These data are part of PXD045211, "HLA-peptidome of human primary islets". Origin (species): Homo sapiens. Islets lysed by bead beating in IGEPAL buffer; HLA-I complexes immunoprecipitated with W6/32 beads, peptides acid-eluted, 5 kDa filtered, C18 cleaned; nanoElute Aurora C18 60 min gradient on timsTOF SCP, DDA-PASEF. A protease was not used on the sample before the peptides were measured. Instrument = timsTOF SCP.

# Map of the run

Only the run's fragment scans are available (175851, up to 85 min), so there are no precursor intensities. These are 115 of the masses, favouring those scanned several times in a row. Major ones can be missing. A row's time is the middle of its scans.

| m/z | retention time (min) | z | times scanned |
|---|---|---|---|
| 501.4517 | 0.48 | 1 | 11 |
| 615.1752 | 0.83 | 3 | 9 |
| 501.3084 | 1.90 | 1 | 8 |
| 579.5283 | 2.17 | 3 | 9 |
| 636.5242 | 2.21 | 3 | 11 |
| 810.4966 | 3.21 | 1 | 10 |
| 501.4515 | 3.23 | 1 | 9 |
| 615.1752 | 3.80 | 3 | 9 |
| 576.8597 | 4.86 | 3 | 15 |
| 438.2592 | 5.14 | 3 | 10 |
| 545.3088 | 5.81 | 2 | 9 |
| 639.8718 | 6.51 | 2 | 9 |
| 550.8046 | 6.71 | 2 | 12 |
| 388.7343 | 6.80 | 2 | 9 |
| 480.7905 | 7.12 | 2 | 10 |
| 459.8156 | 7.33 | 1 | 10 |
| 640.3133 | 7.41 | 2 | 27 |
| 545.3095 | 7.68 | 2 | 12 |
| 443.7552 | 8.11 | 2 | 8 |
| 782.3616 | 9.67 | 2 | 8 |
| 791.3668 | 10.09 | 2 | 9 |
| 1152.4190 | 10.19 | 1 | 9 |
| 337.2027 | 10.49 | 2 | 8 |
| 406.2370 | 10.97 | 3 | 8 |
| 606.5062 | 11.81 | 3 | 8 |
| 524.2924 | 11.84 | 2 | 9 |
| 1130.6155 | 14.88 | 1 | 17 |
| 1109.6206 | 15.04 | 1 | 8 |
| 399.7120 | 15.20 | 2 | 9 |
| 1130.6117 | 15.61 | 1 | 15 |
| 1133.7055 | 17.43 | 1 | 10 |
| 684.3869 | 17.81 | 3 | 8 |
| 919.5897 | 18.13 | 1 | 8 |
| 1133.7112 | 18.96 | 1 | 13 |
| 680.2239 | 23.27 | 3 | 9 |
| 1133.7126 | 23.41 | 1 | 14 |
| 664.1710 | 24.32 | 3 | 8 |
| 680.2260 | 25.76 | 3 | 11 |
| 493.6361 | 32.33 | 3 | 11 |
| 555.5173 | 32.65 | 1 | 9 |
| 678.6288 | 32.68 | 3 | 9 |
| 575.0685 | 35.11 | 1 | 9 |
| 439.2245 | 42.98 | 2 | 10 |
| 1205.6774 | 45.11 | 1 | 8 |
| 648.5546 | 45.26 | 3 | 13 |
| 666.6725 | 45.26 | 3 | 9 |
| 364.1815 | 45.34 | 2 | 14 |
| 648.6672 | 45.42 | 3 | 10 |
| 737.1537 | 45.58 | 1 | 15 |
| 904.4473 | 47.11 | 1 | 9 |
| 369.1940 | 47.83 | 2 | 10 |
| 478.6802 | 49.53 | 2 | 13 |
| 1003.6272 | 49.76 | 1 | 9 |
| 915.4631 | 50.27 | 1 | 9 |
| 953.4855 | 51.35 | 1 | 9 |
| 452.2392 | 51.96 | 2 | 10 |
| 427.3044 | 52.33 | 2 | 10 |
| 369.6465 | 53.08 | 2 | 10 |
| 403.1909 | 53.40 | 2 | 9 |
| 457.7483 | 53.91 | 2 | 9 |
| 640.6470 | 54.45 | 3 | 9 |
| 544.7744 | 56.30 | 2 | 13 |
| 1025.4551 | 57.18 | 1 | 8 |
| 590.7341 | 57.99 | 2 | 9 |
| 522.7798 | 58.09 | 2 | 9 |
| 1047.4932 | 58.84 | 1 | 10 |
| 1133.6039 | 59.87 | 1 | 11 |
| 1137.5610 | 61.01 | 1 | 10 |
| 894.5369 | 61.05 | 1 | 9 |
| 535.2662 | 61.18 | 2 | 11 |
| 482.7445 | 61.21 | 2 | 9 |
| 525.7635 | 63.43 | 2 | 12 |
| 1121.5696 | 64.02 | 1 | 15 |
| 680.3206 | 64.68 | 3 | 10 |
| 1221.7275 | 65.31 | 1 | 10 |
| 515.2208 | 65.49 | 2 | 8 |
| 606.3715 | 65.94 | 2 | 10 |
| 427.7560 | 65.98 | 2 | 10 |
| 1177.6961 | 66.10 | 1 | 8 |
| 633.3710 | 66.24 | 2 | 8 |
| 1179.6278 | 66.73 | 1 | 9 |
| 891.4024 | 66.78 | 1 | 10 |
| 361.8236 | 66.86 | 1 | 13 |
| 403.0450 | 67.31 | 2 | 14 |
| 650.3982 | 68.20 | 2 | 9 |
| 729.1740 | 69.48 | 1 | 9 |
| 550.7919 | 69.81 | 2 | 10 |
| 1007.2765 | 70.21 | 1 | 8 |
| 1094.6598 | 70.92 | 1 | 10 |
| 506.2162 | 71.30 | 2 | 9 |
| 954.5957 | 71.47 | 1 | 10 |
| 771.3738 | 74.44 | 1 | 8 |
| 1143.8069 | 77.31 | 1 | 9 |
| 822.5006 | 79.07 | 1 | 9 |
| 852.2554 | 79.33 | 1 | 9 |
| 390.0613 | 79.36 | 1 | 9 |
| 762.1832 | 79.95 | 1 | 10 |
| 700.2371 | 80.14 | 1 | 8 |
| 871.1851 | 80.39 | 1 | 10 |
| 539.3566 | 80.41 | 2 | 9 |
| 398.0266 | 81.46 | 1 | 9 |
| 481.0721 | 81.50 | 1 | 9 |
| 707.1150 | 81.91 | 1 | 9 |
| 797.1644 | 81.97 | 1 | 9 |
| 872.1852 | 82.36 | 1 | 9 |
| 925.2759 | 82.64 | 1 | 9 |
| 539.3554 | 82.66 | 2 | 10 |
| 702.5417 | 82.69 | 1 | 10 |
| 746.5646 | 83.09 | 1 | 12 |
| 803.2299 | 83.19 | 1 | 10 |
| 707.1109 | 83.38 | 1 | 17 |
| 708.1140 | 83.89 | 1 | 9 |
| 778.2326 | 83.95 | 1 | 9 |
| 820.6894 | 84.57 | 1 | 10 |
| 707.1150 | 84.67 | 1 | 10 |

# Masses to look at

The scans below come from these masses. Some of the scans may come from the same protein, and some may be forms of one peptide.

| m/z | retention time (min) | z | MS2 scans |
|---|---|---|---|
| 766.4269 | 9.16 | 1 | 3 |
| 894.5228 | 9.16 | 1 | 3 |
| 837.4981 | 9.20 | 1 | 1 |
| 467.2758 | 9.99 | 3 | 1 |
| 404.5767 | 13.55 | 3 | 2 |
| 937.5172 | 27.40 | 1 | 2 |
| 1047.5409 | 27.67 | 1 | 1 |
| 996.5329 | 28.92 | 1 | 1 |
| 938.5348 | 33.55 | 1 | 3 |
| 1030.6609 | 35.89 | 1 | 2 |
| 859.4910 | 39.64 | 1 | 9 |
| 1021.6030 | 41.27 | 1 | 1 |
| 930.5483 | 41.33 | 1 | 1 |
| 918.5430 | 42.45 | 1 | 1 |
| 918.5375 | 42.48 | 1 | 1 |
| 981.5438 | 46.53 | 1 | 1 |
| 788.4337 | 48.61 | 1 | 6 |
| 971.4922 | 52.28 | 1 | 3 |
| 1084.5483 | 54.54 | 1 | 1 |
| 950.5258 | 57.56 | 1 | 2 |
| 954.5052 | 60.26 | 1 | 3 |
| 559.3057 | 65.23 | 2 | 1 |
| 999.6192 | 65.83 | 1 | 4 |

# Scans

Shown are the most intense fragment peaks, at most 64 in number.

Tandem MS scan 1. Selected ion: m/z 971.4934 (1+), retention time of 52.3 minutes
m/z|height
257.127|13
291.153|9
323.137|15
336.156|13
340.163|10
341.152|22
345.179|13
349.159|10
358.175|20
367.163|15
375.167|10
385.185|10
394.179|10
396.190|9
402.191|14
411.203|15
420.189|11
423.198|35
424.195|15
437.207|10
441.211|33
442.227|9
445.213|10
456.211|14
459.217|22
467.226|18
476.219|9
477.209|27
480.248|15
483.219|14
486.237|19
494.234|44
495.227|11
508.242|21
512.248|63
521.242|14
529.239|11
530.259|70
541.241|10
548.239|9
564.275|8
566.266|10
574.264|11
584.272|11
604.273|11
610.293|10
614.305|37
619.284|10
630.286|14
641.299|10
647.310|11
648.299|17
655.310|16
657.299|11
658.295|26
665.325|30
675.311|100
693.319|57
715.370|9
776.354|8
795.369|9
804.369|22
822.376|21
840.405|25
Ion assignments: y3 442.227; y5 614.305; y6 715.370; b3 257.127; b4 358.175; b5 459.217; b6 530.259; b7 693.319; b8 840.405; b4-H2O 340.163; b4-NH3 341.152; b5-H2O 441.211; b6-H2O 512.248; b7-H2O 675.311; b8-H2O 822.376; a7 665.325; internal TAY 336.156; internal ATTA 345.179; internal TTAY 437.207; internal TAYF 483.219
Plausible peptides:
1) GQATTAYFL | firm
Protein: HLA class II histocompatibility antigen gamma chain (CD74, P04233)

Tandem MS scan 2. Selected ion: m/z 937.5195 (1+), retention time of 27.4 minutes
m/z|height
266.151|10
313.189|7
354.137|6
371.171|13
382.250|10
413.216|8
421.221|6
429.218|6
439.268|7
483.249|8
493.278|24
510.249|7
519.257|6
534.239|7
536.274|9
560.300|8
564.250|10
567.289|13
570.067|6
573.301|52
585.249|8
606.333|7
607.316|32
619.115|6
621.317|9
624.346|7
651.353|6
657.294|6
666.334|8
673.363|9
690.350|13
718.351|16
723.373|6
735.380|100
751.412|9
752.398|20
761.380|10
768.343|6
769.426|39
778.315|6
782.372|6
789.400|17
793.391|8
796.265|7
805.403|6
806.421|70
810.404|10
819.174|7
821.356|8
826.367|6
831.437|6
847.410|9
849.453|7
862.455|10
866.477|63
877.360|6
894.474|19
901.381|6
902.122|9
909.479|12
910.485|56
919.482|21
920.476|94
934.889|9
Ion assignments: y5 573.301; y7 769.426; y8 866.477; b3 266.151; b5 493.278; b6 607.316; b7 735.380; b8 806.421; y3-H2O 313.189; y7-NH3 752.398; y8-NH3 849.453; b7-NH3 718.351; b8-NH3 789.400; internal QNQ 371.171; internal PVQNQ 567.289
Plausible peptides:
1) APPVQNQAL | firm
Protein: Testin (TES, Q9UGI8)

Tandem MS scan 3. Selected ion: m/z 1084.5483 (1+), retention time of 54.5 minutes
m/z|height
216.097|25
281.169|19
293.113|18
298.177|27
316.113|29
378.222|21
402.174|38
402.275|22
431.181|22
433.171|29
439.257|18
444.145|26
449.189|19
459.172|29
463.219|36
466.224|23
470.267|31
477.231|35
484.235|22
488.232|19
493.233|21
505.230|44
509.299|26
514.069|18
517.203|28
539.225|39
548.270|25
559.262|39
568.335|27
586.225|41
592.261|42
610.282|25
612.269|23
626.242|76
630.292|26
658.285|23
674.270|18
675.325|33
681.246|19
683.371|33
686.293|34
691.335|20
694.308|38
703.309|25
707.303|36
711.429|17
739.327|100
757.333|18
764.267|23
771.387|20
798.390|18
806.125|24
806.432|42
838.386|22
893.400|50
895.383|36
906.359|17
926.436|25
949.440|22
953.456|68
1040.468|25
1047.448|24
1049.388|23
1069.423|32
Ion assignments: y5 568.335; y6 683.371; b2 216.097; b3 402.174; b4 517.203; b6 703.309; b8 953.456; b5-H2O 586.225; b6-NH3 686.293; b7-H2O 798.390
Plausible peptides:
1) SQWDSVLHI | firm
Protein: General transcription factor II-I repeat domain-containing protein 2A (GTF2IRD2, Q86UP8) (or a close relative)

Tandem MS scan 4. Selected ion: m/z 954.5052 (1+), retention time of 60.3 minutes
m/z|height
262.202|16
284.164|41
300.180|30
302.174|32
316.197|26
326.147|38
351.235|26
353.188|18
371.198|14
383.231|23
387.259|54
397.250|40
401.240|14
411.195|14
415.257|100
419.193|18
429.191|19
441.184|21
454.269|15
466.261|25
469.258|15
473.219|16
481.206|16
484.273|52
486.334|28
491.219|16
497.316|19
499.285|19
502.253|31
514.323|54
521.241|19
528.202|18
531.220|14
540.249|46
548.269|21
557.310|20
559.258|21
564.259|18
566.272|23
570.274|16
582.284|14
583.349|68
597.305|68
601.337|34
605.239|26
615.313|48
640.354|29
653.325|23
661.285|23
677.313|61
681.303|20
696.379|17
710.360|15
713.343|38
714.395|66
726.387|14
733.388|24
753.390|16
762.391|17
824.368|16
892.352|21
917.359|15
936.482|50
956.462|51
Ion assignments: y4 441.184; y5 540.249; y6 653.325; b3 302.174; b4 415.257; b5 514.323; b6 601.337; b4-H2O 397.250; b6-H2O 583.349; b7-H2O 714.395; a4 387.259; a5 486.334; precursor-H2O 936.482; internal TIVS 401.240
Plausible peptides:
1) VTTIVSMGF | firm
Protein: Ubiquitin carboxyl-terminal hydrolase 5 (USP5, P45974)

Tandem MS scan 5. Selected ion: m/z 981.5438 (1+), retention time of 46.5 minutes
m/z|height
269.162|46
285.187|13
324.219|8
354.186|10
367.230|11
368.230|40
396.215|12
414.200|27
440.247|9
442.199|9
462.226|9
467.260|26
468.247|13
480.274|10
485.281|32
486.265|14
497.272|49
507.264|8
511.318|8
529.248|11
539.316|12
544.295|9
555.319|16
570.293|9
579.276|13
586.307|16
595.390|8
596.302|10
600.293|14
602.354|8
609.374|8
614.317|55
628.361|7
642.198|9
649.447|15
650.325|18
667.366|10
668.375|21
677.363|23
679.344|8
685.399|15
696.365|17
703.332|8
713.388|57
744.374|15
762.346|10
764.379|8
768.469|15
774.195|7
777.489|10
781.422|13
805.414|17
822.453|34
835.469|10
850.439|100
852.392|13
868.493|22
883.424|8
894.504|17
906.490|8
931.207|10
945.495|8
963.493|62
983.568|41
Ion assignments: y2 269.162; y3 368.230; y4 497.272; y7 781.422; y8 894.504; b5 485.281; b6 614.317; b7 713.388; b8 850.439; b5-H2O 467.260; b5-NH3 468.247; b6-H2O 596.302; b7-NH3 696.365; a7 685.399; a8 822.453; internal NGLE 414.200
Plausible peptides:
1) SLNGLEVHL | firm
Protein: BLOC-3 complex member HPS4 (HPS4, Q9NQG7)

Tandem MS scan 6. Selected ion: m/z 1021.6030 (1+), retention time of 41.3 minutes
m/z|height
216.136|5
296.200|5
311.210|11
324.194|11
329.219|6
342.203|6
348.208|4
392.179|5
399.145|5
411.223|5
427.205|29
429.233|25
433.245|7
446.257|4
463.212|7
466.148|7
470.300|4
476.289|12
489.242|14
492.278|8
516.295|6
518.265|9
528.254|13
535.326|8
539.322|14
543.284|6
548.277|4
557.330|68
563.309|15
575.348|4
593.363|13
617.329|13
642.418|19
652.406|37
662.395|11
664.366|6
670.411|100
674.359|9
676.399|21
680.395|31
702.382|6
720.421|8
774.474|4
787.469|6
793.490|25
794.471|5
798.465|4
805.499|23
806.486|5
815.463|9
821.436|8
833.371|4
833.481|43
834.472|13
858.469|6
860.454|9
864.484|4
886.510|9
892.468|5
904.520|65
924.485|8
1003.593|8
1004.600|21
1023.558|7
Ion assignments: y5 593.363; y6 680.395; y7 793.490; b3 342.203; b4 429.233; b5 557.330; b6 670.411; b7 833.481; b8 904.520; y6-H2O 662.395; b4-H2O 411.223; b5-H2O 539.322; b6-H2O 652.406; b7-H2O 815.463; b8-H2O 886.510; a6 642.418; precursor-H2O 1003.593; internal SK 216.136; internal ISK-H2O 311.210; internal ISK 329.219; internal KLYA 476.289; internal SKLY 492.278; b7 iso1 834.472
Plausible peptides:
1) EVISKLYAV | firm
Protein: T-complex protein 1 subunit theta (CCT8, P50990)

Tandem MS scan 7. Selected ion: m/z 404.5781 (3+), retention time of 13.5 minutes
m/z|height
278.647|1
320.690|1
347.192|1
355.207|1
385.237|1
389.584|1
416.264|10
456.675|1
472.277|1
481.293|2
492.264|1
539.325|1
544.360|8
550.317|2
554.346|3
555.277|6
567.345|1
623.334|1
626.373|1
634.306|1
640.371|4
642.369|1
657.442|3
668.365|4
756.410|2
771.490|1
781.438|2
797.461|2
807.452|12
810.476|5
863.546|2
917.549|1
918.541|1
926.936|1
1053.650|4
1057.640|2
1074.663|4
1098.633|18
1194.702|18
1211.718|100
Ion assignments: y3 416.264; y4 544.360; y5 657.442; y6 771.490; y7 918.541; y8 1074.663; b4 555.277; b5 668.365; y8-NH3 1057.640; a5 640.371; precursor 1211.718
Plausible peptides:
1) HRFNLKQRL | firm
Protein: tRNA endonuclease ANKZF1 (ANKZF1, Q9H8Y5)

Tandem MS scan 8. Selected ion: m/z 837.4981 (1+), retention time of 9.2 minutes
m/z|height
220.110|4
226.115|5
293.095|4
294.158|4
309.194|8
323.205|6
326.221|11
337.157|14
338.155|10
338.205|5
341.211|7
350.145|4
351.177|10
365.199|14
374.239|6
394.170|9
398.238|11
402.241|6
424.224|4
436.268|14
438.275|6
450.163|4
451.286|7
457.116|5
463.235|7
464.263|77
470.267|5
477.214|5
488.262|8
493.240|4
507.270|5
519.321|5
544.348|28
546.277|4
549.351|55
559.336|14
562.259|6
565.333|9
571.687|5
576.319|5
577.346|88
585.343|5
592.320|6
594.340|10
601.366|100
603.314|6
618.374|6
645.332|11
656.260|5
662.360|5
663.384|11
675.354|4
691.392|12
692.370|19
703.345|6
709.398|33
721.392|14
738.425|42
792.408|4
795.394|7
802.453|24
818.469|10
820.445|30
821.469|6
Ion assignments: y3 374.239; y5 544.348; y6 601.366; y7 738.425; b3 294.158; b4 351.177; b5 464.263; b6 577.346; b7 691.392; y7-NH3 721.392; b6-H2O 559.336; a5 436.268; a6 549.351; internal HGGL 365.199; internal GLIN 398.238
Plausible peptides:
1) VHGGLINK | tentative
2) VHGGILNK | tentative
Protein: Profilin-1 (PFN1, P07737) (or a close relative)

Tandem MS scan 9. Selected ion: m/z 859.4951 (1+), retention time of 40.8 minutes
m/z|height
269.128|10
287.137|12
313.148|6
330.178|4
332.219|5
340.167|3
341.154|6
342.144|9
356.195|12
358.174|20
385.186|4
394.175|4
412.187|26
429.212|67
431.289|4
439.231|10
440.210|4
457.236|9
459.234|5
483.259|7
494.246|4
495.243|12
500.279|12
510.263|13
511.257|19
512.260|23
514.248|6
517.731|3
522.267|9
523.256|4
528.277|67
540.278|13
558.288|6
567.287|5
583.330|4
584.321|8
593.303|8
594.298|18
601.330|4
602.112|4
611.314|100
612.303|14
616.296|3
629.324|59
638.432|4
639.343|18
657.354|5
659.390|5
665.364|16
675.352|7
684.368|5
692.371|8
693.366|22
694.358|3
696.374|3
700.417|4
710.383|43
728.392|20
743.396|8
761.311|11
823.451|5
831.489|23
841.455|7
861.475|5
Ion assignments: y3 332.219; y4 431.289; b3 287.137; b4 358.174; b5 429.212; b6 528.277; b7 629.324; b8 728.392; b4-H2O 340.167; b5-NH3 412.187; b6-H2O 510.263; b6-NH3 511.257; b7-H2O 611.314; b7-NH3 612.303; b8-H2O 710.383; a4 330.178; a6 500.279; a7 601.330; internal NAAV 356.195
Plausible peptides:
1) ATNAAVTVL | good
Protein: T-complex protein 1 subunit theta (CCT8, P50990)

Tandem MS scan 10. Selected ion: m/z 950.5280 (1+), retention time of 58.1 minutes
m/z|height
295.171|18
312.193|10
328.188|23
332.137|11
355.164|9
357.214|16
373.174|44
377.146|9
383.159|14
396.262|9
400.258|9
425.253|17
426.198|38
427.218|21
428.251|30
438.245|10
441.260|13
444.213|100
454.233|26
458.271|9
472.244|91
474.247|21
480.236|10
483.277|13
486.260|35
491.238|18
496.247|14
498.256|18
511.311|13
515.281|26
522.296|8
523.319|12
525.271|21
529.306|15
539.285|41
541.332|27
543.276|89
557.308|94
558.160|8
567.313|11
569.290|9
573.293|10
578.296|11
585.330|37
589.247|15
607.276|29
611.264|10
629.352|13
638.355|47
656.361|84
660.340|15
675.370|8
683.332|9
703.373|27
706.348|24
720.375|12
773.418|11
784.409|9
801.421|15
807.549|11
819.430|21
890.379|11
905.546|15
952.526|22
Ion assignments: y2 295.171; b3 328.188; b5 472.244; b6 585.330; b7 656.361; b8 819.430; y7-H2O 720.375; b5-H2O 454.233; b6-H2O 567.313; b7-H2O 638.355; b8-H2O 801.421; internal LDSG 373.174
Plausible peptides:
1) VLDSGLAYI | good
Protein: Protein phosphatase 1 regulatory subunit 37 (PPP1R37, O75864)

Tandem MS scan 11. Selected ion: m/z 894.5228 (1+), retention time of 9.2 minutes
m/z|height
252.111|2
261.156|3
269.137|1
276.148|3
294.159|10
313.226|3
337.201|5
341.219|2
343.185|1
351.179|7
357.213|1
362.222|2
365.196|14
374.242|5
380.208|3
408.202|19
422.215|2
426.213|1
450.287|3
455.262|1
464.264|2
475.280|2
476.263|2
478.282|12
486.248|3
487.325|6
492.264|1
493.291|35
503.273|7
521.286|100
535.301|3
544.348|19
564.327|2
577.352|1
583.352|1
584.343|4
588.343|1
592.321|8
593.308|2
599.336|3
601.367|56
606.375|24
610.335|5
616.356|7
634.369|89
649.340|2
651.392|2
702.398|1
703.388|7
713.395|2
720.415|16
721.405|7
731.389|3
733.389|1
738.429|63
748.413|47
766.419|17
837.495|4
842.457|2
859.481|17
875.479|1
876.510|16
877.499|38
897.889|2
Ion assignments: y2 261.156; y3 374.242; y4 487.325; y5 544.348; y6 601.367; y7 738.429; y8 837.495; b3 294.159; b4 351.179; b5 408.202; b6 521.286; b7 634.369; b8 748.413; y6-NH3 584.343; y7-NH3 721.405; b6-H2O 503.273; b7-H2O 616.356; b8-NH3 731.389; a5 380.208; a6 493.291; a7 606.375; a8 720.415; precursor-H2O 876.510; precursor-NH3 877.499; internal HGG 252.111; internal LIN 341.219; internal HGGL 365.196
Plausible peptides:
1) GVHGGLINK | tentative
2) GVHGGILNK | tentative
Protein: Profilin-1 (PFN1, P07737) (or a close relative)

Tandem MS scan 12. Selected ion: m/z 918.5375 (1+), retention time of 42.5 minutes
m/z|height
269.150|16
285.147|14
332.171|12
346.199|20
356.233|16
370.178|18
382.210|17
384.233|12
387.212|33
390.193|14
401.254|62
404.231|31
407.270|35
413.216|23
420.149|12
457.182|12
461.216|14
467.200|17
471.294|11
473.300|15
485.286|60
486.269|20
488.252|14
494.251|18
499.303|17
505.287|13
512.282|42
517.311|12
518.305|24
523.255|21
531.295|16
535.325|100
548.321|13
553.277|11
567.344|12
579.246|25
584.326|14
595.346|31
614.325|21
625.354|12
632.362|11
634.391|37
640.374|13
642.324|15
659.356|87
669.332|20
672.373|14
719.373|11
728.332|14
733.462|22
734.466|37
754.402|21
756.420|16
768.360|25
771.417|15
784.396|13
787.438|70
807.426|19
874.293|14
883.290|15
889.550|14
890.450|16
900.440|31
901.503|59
Ion assignments: y3 407.270; y4 535.325; y5 634.391; y6 733.462; b3 285.147; b4 384.233; b5 512.282; b6 659.356; b7 787.438; y4-H2O 517.311; y4-NH3 518.305; b6-NH3 642.324; a4 356.233; precursor-NH3 901.503; internal QFK 404.231
Plausible peptides:
1) GQVVQFKL | firm
Protein: Lipoamide acyltransferase component of branched-chain alpha-keto acid dehydrogenase complex, mitochondrial (DBT, P11182)

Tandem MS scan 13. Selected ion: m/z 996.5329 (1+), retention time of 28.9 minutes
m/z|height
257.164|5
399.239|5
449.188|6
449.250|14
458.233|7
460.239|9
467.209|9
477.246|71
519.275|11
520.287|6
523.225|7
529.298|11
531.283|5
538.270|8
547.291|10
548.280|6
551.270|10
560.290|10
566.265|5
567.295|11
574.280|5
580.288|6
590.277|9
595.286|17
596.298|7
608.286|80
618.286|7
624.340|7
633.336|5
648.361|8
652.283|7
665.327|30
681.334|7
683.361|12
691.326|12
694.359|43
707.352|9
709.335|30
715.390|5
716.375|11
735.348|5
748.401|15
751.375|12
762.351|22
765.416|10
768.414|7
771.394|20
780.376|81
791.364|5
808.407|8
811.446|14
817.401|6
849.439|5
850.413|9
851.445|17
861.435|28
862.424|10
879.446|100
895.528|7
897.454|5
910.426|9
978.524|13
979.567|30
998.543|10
Ion assignments: y5 520.287; y6 683.361; y7 811.446; b4 477.246; b5 608.286; b6 709.335; b7 780.376; b8 879.446; y6-H2O 665.327; b4-NH3 460.239; b5-H2O 590.277; b6-H2O 691.326; b7-H2O 762.351; b8-H2O 861.435; b8-NH3 862.424; a4 449.250; a5 580.288; a6 681.334; a8 851.445; precursor-H2O 978.524; internal QK 257.164; internal QKYM 551.270
Plausible peptides:
1) GQKYMTAVV | firm
Protein: Cytochrome b-245 light chain (CYBA, P13498)

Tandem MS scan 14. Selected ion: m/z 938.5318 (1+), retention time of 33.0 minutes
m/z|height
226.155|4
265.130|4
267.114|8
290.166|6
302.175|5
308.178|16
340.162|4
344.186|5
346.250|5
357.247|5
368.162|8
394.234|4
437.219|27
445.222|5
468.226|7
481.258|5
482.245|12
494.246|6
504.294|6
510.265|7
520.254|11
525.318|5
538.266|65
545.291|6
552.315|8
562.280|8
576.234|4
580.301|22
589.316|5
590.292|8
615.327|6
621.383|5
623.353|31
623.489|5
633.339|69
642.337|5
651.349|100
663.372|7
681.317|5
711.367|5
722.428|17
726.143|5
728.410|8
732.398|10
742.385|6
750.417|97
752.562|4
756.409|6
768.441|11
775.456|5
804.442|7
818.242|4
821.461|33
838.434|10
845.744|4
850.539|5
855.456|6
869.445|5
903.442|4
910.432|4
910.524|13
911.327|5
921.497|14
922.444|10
Ion assignments: y7 768.441; b3 308.178; b4 437.219; b5 538.266; b6 651.349; b7 750.417; b8 821.461; b5-H2O 520.254; b6-H2O 633.339; b7-H2O 732.398; a5 510.265; a6 623.353; a7 722.428; precursor-NH3 921.497; internal HE 267.114; internal ETL 344.186; internal HET 368.162
Plausible peptides:
1) AVHETLVAV | firm
Protein: Zinc transporter ZIP3 (SLC39A3, Q9BRY0)

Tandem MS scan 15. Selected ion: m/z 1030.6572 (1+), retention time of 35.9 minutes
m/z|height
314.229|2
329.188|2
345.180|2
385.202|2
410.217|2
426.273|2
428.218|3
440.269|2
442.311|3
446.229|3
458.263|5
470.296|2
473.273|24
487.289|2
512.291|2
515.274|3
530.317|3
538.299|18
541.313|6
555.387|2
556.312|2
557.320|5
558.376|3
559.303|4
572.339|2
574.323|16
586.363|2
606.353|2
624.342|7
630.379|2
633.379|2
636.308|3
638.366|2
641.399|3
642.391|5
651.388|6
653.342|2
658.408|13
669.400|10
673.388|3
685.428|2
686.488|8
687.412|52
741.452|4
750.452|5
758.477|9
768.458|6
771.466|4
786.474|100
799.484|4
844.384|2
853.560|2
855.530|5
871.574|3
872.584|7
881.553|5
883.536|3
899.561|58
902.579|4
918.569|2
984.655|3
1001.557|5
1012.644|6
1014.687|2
Ion assignments: y6 686.488; y8 902.579; b3 345.180; b4 473.273; b5 574.323; b6 687.412; b7 786.474; b8 899.561; b5-H2O 556.312; b6-H2O 669.400; b7-H2O 768.458; b8-H2O 881.553; a7 758.477; a8 871.574; precursor-H2O 1012.644; internal KTLV 442.311; internal TDKT 446.229; internal DKTL 458.263
Plausible peptides:
1) KTDKTLVLL | good
Protein: Profilin-1 (PFN1, P07737)

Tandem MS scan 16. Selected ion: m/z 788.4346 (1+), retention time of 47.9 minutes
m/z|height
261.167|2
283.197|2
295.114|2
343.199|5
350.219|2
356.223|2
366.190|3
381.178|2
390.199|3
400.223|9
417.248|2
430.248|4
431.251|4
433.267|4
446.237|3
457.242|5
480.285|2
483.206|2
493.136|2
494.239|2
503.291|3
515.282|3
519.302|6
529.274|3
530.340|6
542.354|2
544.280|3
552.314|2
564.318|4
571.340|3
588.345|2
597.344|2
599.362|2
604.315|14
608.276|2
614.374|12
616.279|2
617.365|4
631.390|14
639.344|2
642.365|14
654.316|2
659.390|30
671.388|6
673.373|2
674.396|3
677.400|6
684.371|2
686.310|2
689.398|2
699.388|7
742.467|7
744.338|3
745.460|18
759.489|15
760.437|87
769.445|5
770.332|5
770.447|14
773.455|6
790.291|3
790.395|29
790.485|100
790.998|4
Ion assignments: y4 343.199; y5 400.223; y6 457.242; y7 604.315; b5 446.237; b7 642.365; b8 699.388; a7 614.374; a8 671.388
Plausible peptides:
1) ALFGGPVGA | good
Protein: Calmodulin-binding transcription activator 2 (CAMTA2, O94983)

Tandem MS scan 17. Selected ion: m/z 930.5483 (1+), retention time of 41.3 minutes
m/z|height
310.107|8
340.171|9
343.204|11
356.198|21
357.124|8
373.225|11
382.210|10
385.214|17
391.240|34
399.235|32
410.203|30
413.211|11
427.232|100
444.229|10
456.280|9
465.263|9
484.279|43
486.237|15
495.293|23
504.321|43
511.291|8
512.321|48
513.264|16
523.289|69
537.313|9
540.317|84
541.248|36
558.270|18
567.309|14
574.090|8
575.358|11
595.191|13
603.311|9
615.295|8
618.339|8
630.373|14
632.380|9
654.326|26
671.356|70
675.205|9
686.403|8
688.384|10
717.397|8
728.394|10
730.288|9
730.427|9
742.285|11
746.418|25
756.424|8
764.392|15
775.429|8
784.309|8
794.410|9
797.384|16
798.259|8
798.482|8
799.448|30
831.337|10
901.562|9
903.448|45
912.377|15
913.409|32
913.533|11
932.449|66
Ion assignments: y3 391.240; y4 504.321; y5 575.358; y6 632.380; y7 746.418; b4 356.198; b5 427.232; b6 540.317; b7 671.356; b8 799.448; y3-H2O 373.225; b5-NH3 410.203; b6-NH3 523.289; b7-NH3 654.326; a5 399.235; a6 512.321; precursor-NH3 913.533
Plausible peptides:
1) ALNGAIMKI | firm
Protein: 15-hydroxyprostaglandin dehydrogenase [NAD(+)] (HPGD, P15428)

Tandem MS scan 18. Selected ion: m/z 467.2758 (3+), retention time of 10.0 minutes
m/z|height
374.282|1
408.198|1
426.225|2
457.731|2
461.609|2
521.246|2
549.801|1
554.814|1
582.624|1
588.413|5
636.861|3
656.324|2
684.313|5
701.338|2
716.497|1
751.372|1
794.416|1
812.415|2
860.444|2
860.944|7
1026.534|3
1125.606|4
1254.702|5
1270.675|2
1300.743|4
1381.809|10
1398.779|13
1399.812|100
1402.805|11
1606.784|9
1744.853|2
Ion assignments: y3 374.282; y5 588.413; y6 716.497; b4 521.246; b5 684.313; b6 812.415; b8 1026.534; b9 1125.606; b6-H2O 794.416; b9-NH3++ 554.814; a5 656.324; precursor-NH3+++ 461.609; precursor 1399.812
Plausible peptides:
1) RSYNYKTIVKK | good
Protein: Zinc finger protein 770 (ZNF770, Q6IQ21)

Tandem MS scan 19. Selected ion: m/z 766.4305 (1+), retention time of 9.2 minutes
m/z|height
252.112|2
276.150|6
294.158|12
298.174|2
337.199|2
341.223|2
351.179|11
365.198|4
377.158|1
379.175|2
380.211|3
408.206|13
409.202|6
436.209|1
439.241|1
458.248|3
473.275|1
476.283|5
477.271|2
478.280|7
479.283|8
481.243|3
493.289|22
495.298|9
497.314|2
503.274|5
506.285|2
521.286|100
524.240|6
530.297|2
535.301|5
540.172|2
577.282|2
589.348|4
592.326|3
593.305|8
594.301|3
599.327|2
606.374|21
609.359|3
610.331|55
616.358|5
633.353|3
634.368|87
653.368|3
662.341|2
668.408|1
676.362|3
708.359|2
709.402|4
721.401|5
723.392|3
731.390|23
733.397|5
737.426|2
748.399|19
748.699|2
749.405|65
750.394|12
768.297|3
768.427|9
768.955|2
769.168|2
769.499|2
Ion assignments: y5 473.275; y6 610.331; y7 709.402; b3 294.158; b4 351.179; b5 408.206; b6 521.286; b7 634.368; y3-H2O 341.223; y6-NH3 593.305; b6-H2O 503.274; b7-H2O 616.358; a5 380.211; a6 493.289; a7 606.374; precursor-NH3 749.405; internal HGG 252.112; internal HGGL 365.198; b5 iso1 409.202; y6-NH3 iso1 594.301
Plausible peptides:
1) GVHGGLIN | tentative
2) GVHGGILN | tentative
Protein: Profilin-1 (PFN1, P07737) (or a close relative)

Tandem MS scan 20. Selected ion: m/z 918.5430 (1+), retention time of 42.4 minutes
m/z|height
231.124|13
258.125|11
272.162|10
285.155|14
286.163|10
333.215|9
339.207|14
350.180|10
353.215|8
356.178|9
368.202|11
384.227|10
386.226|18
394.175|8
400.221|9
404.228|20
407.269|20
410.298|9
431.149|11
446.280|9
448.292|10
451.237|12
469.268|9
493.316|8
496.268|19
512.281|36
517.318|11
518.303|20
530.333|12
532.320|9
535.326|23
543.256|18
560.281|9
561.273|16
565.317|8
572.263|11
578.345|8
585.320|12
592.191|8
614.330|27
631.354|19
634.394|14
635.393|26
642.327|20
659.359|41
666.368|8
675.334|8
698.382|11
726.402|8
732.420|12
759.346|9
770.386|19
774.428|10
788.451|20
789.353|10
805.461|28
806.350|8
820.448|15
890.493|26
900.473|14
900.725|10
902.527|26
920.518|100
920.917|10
Same precursor as scan 12 and at about the same time. The peaks in common include scan 12's b3, b4, b5, b6, y3, y4 and y5.
Ion assignments: y3 407.269; y4 535.326; y5 634.394; b3 285.155; b4 384.227; b5 512.281; b6 659.359; y4-H2O 517.318; y4-NH3 518.303; b6-NH3 642.327; a6 631.354; internal QFK 404.228
Plausible peptides:
1) GQVVQFKL | firm
Protein: Lipoamide acyltransferase component of branched-chain alpha-keto acid dehydrogenase complex, mitochondrial (DBT, P11182)

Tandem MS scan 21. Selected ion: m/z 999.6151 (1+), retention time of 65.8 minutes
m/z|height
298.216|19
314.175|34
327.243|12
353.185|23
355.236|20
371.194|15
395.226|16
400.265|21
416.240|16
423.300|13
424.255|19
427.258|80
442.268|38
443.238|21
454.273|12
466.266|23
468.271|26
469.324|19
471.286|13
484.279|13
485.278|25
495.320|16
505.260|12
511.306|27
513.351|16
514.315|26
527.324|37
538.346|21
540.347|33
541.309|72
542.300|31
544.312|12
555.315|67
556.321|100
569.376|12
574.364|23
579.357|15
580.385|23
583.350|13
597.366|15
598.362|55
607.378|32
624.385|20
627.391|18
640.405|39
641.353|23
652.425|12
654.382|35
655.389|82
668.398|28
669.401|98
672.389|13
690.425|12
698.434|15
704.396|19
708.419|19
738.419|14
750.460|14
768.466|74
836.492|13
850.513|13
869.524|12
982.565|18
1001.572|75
Ion assignments: b3 298.216; b4 355.236; b5 484.279; b6 555.315; b7 668.398; b5-H2O 466.266; b9-H2O 850.513; a4 327.243; a6 527.324; a7 640.405
Plausible peptides:
1) LIAGEALSLL | tentative
2) LLAEIGAVTL | speculative
3) LIAGELTIGI | speculative

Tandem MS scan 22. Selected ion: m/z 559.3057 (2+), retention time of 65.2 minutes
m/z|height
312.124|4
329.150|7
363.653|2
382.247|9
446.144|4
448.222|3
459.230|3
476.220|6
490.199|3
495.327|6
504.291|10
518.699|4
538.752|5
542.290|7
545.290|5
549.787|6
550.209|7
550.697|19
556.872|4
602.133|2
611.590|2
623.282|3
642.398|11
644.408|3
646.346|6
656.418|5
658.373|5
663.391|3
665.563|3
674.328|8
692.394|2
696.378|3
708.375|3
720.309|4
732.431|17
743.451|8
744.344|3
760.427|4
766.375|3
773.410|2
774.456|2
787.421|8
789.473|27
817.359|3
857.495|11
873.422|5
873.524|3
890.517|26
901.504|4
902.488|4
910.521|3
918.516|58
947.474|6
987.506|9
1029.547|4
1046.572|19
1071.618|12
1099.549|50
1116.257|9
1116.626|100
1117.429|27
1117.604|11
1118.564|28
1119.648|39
Ion assignments: y3 382.247; y4 495.327; y5 642.398; y6 789.473; y7 918.516; y8 1046.572; b3 329.150; b4 476.220; b5 623.282; b7 873.422; y8-NH3 1029.547; b3-NH3 312.124; a4 448.222; precursor 1117.604; internal FFLH 545.290
Plausible peptides:
1) AQEFFLHLI | firm
Protein: Ubiquitin carboxyl-terminal hydrolase 5 (USP5, P45974)

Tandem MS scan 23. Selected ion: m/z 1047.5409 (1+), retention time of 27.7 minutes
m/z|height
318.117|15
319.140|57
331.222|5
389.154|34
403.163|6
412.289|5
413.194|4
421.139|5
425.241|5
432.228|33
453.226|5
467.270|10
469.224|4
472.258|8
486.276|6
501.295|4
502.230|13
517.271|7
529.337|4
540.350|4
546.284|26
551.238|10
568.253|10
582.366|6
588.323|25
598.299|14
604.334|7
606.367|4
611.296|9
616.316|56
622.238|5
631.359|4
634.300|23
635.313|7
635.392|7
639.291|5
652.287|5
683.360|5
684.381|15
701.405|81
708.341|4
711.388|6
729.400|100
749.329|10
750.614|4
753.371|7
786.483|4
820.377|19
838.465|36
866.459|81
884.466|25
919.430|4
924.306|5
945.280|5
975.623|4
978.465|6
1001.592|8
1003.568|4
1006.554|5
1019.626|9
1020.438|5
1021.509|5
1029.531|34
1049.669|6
Ion assignments: y2 319.140; y3 432.228; y5 634.300; y6 749.329; y7 820.377; y8 919.430; b6 616.316; b7 729.400; b8 866.459; b6-H2O 598.299; b7-H2O 711.388; a6 588.323; a7 701.405; a8 838.465; precursor-H2O 1029.531; internal ADM 318.117; internal ADMA 389.154; internal MALH 453.226; y5 iso1 635.313
Plausible peptides:
1) KVADMALHY | firm
Protein: T-complex protein 1 subunit theta (CCT8, P50990)

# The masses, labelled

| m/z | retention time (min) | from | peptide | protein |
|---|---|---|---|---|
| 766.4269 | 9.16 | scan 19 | GVHGGLIN (I or L uncertain) | PFN1 (or a close relative) |
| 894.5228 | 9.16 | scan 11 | GVHGGLINK (I or L uncertain) | PFN1 (or a close relative) |
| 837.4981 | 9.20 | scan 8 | VHGGLINK (I or L uncertain) | PFN1 (or a close relative) |
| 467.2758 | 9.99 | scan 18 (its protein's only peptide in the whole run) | RSYNYKTIVKK | ZNF770 (rests on one peptide) |
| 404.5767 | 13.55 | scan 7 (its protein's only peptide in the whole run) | HRFNLKQRL | ANKZF1 (rests on one peptide) |
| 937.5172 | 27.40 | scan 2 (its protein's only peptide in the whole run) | APPVQNQAL | TES (rests on one peptide) |
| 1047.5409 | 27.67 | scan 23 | KVADMALHY | CCT8 |
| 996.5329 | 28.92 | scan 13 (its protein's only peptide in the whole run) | GQKYMTAVV | CYBA (rests on one peptide) |
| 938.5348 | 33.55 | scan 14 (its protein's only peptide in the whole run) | AVHETLVAV | SLC39A3 (rests on one peptide) |
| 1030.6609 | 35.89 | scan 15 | KTDKTLVLL | PFN1 |
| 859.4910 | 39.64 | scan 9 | ATNAAVTVL | CCT8 |
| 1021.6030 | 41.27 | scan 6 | EVISKLYAV | CCT8 |
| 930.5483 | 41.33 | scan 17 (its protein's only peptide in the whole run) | ALNGAIMKI | HPGD (rests on one peptide) |
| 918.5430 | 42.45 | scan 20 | GQVVQFKL | DBT |
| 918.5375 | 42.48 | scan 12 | GQVVQFKL | DBT |
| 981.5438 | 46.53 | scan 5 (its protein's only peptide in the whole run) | SLNGLEVHL | HPS4 (rests on one peptide) |
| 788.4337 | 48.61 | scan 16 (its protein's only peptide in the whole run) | ALFGGPVGA | CAMTA2 (rests on one peptide) |
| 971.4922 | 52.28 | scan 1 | GQATTAYFL | CD74 |
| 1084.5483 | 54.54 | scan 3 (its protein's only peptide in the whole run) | SQWDSVLHI | GTF2IRD2 (or a close relative) (rests on one peptide) |
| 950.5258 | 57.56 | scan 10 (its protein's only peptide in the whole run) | VLDSGLAYI | PPP1R37 (rests on one peptide) |
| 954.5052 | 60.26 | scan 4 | VTTIVSMGF | USP5 |
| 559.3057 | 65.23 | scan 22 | AQEFFLHLI | USP5 |
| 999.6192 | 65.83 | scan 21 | LIAGEALSLL (uncertain) | - |

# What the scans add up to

- Scans 4 and 22: 2 peptides of Ubiquitin carboxyl-terminal hydrolase 5 (USP5, P45974). These scans cover residues 436-444 and 728-736 of its 858 residues.
- Scans 6, 9 and 23: 3 peptides of T-complex protein 1 subunit theta (CCT8, P50990). These scans cover residues 296-304, 462-470 and 511-519 of its 548 residues.
- Scans 8, 11, 15 and 19: 4 peptides of Profilin-1 (PFN1, P07737). These scans cover residues 105-113 and 118-126 of its 140 residues. 3 of the peptides could also come from a close relative.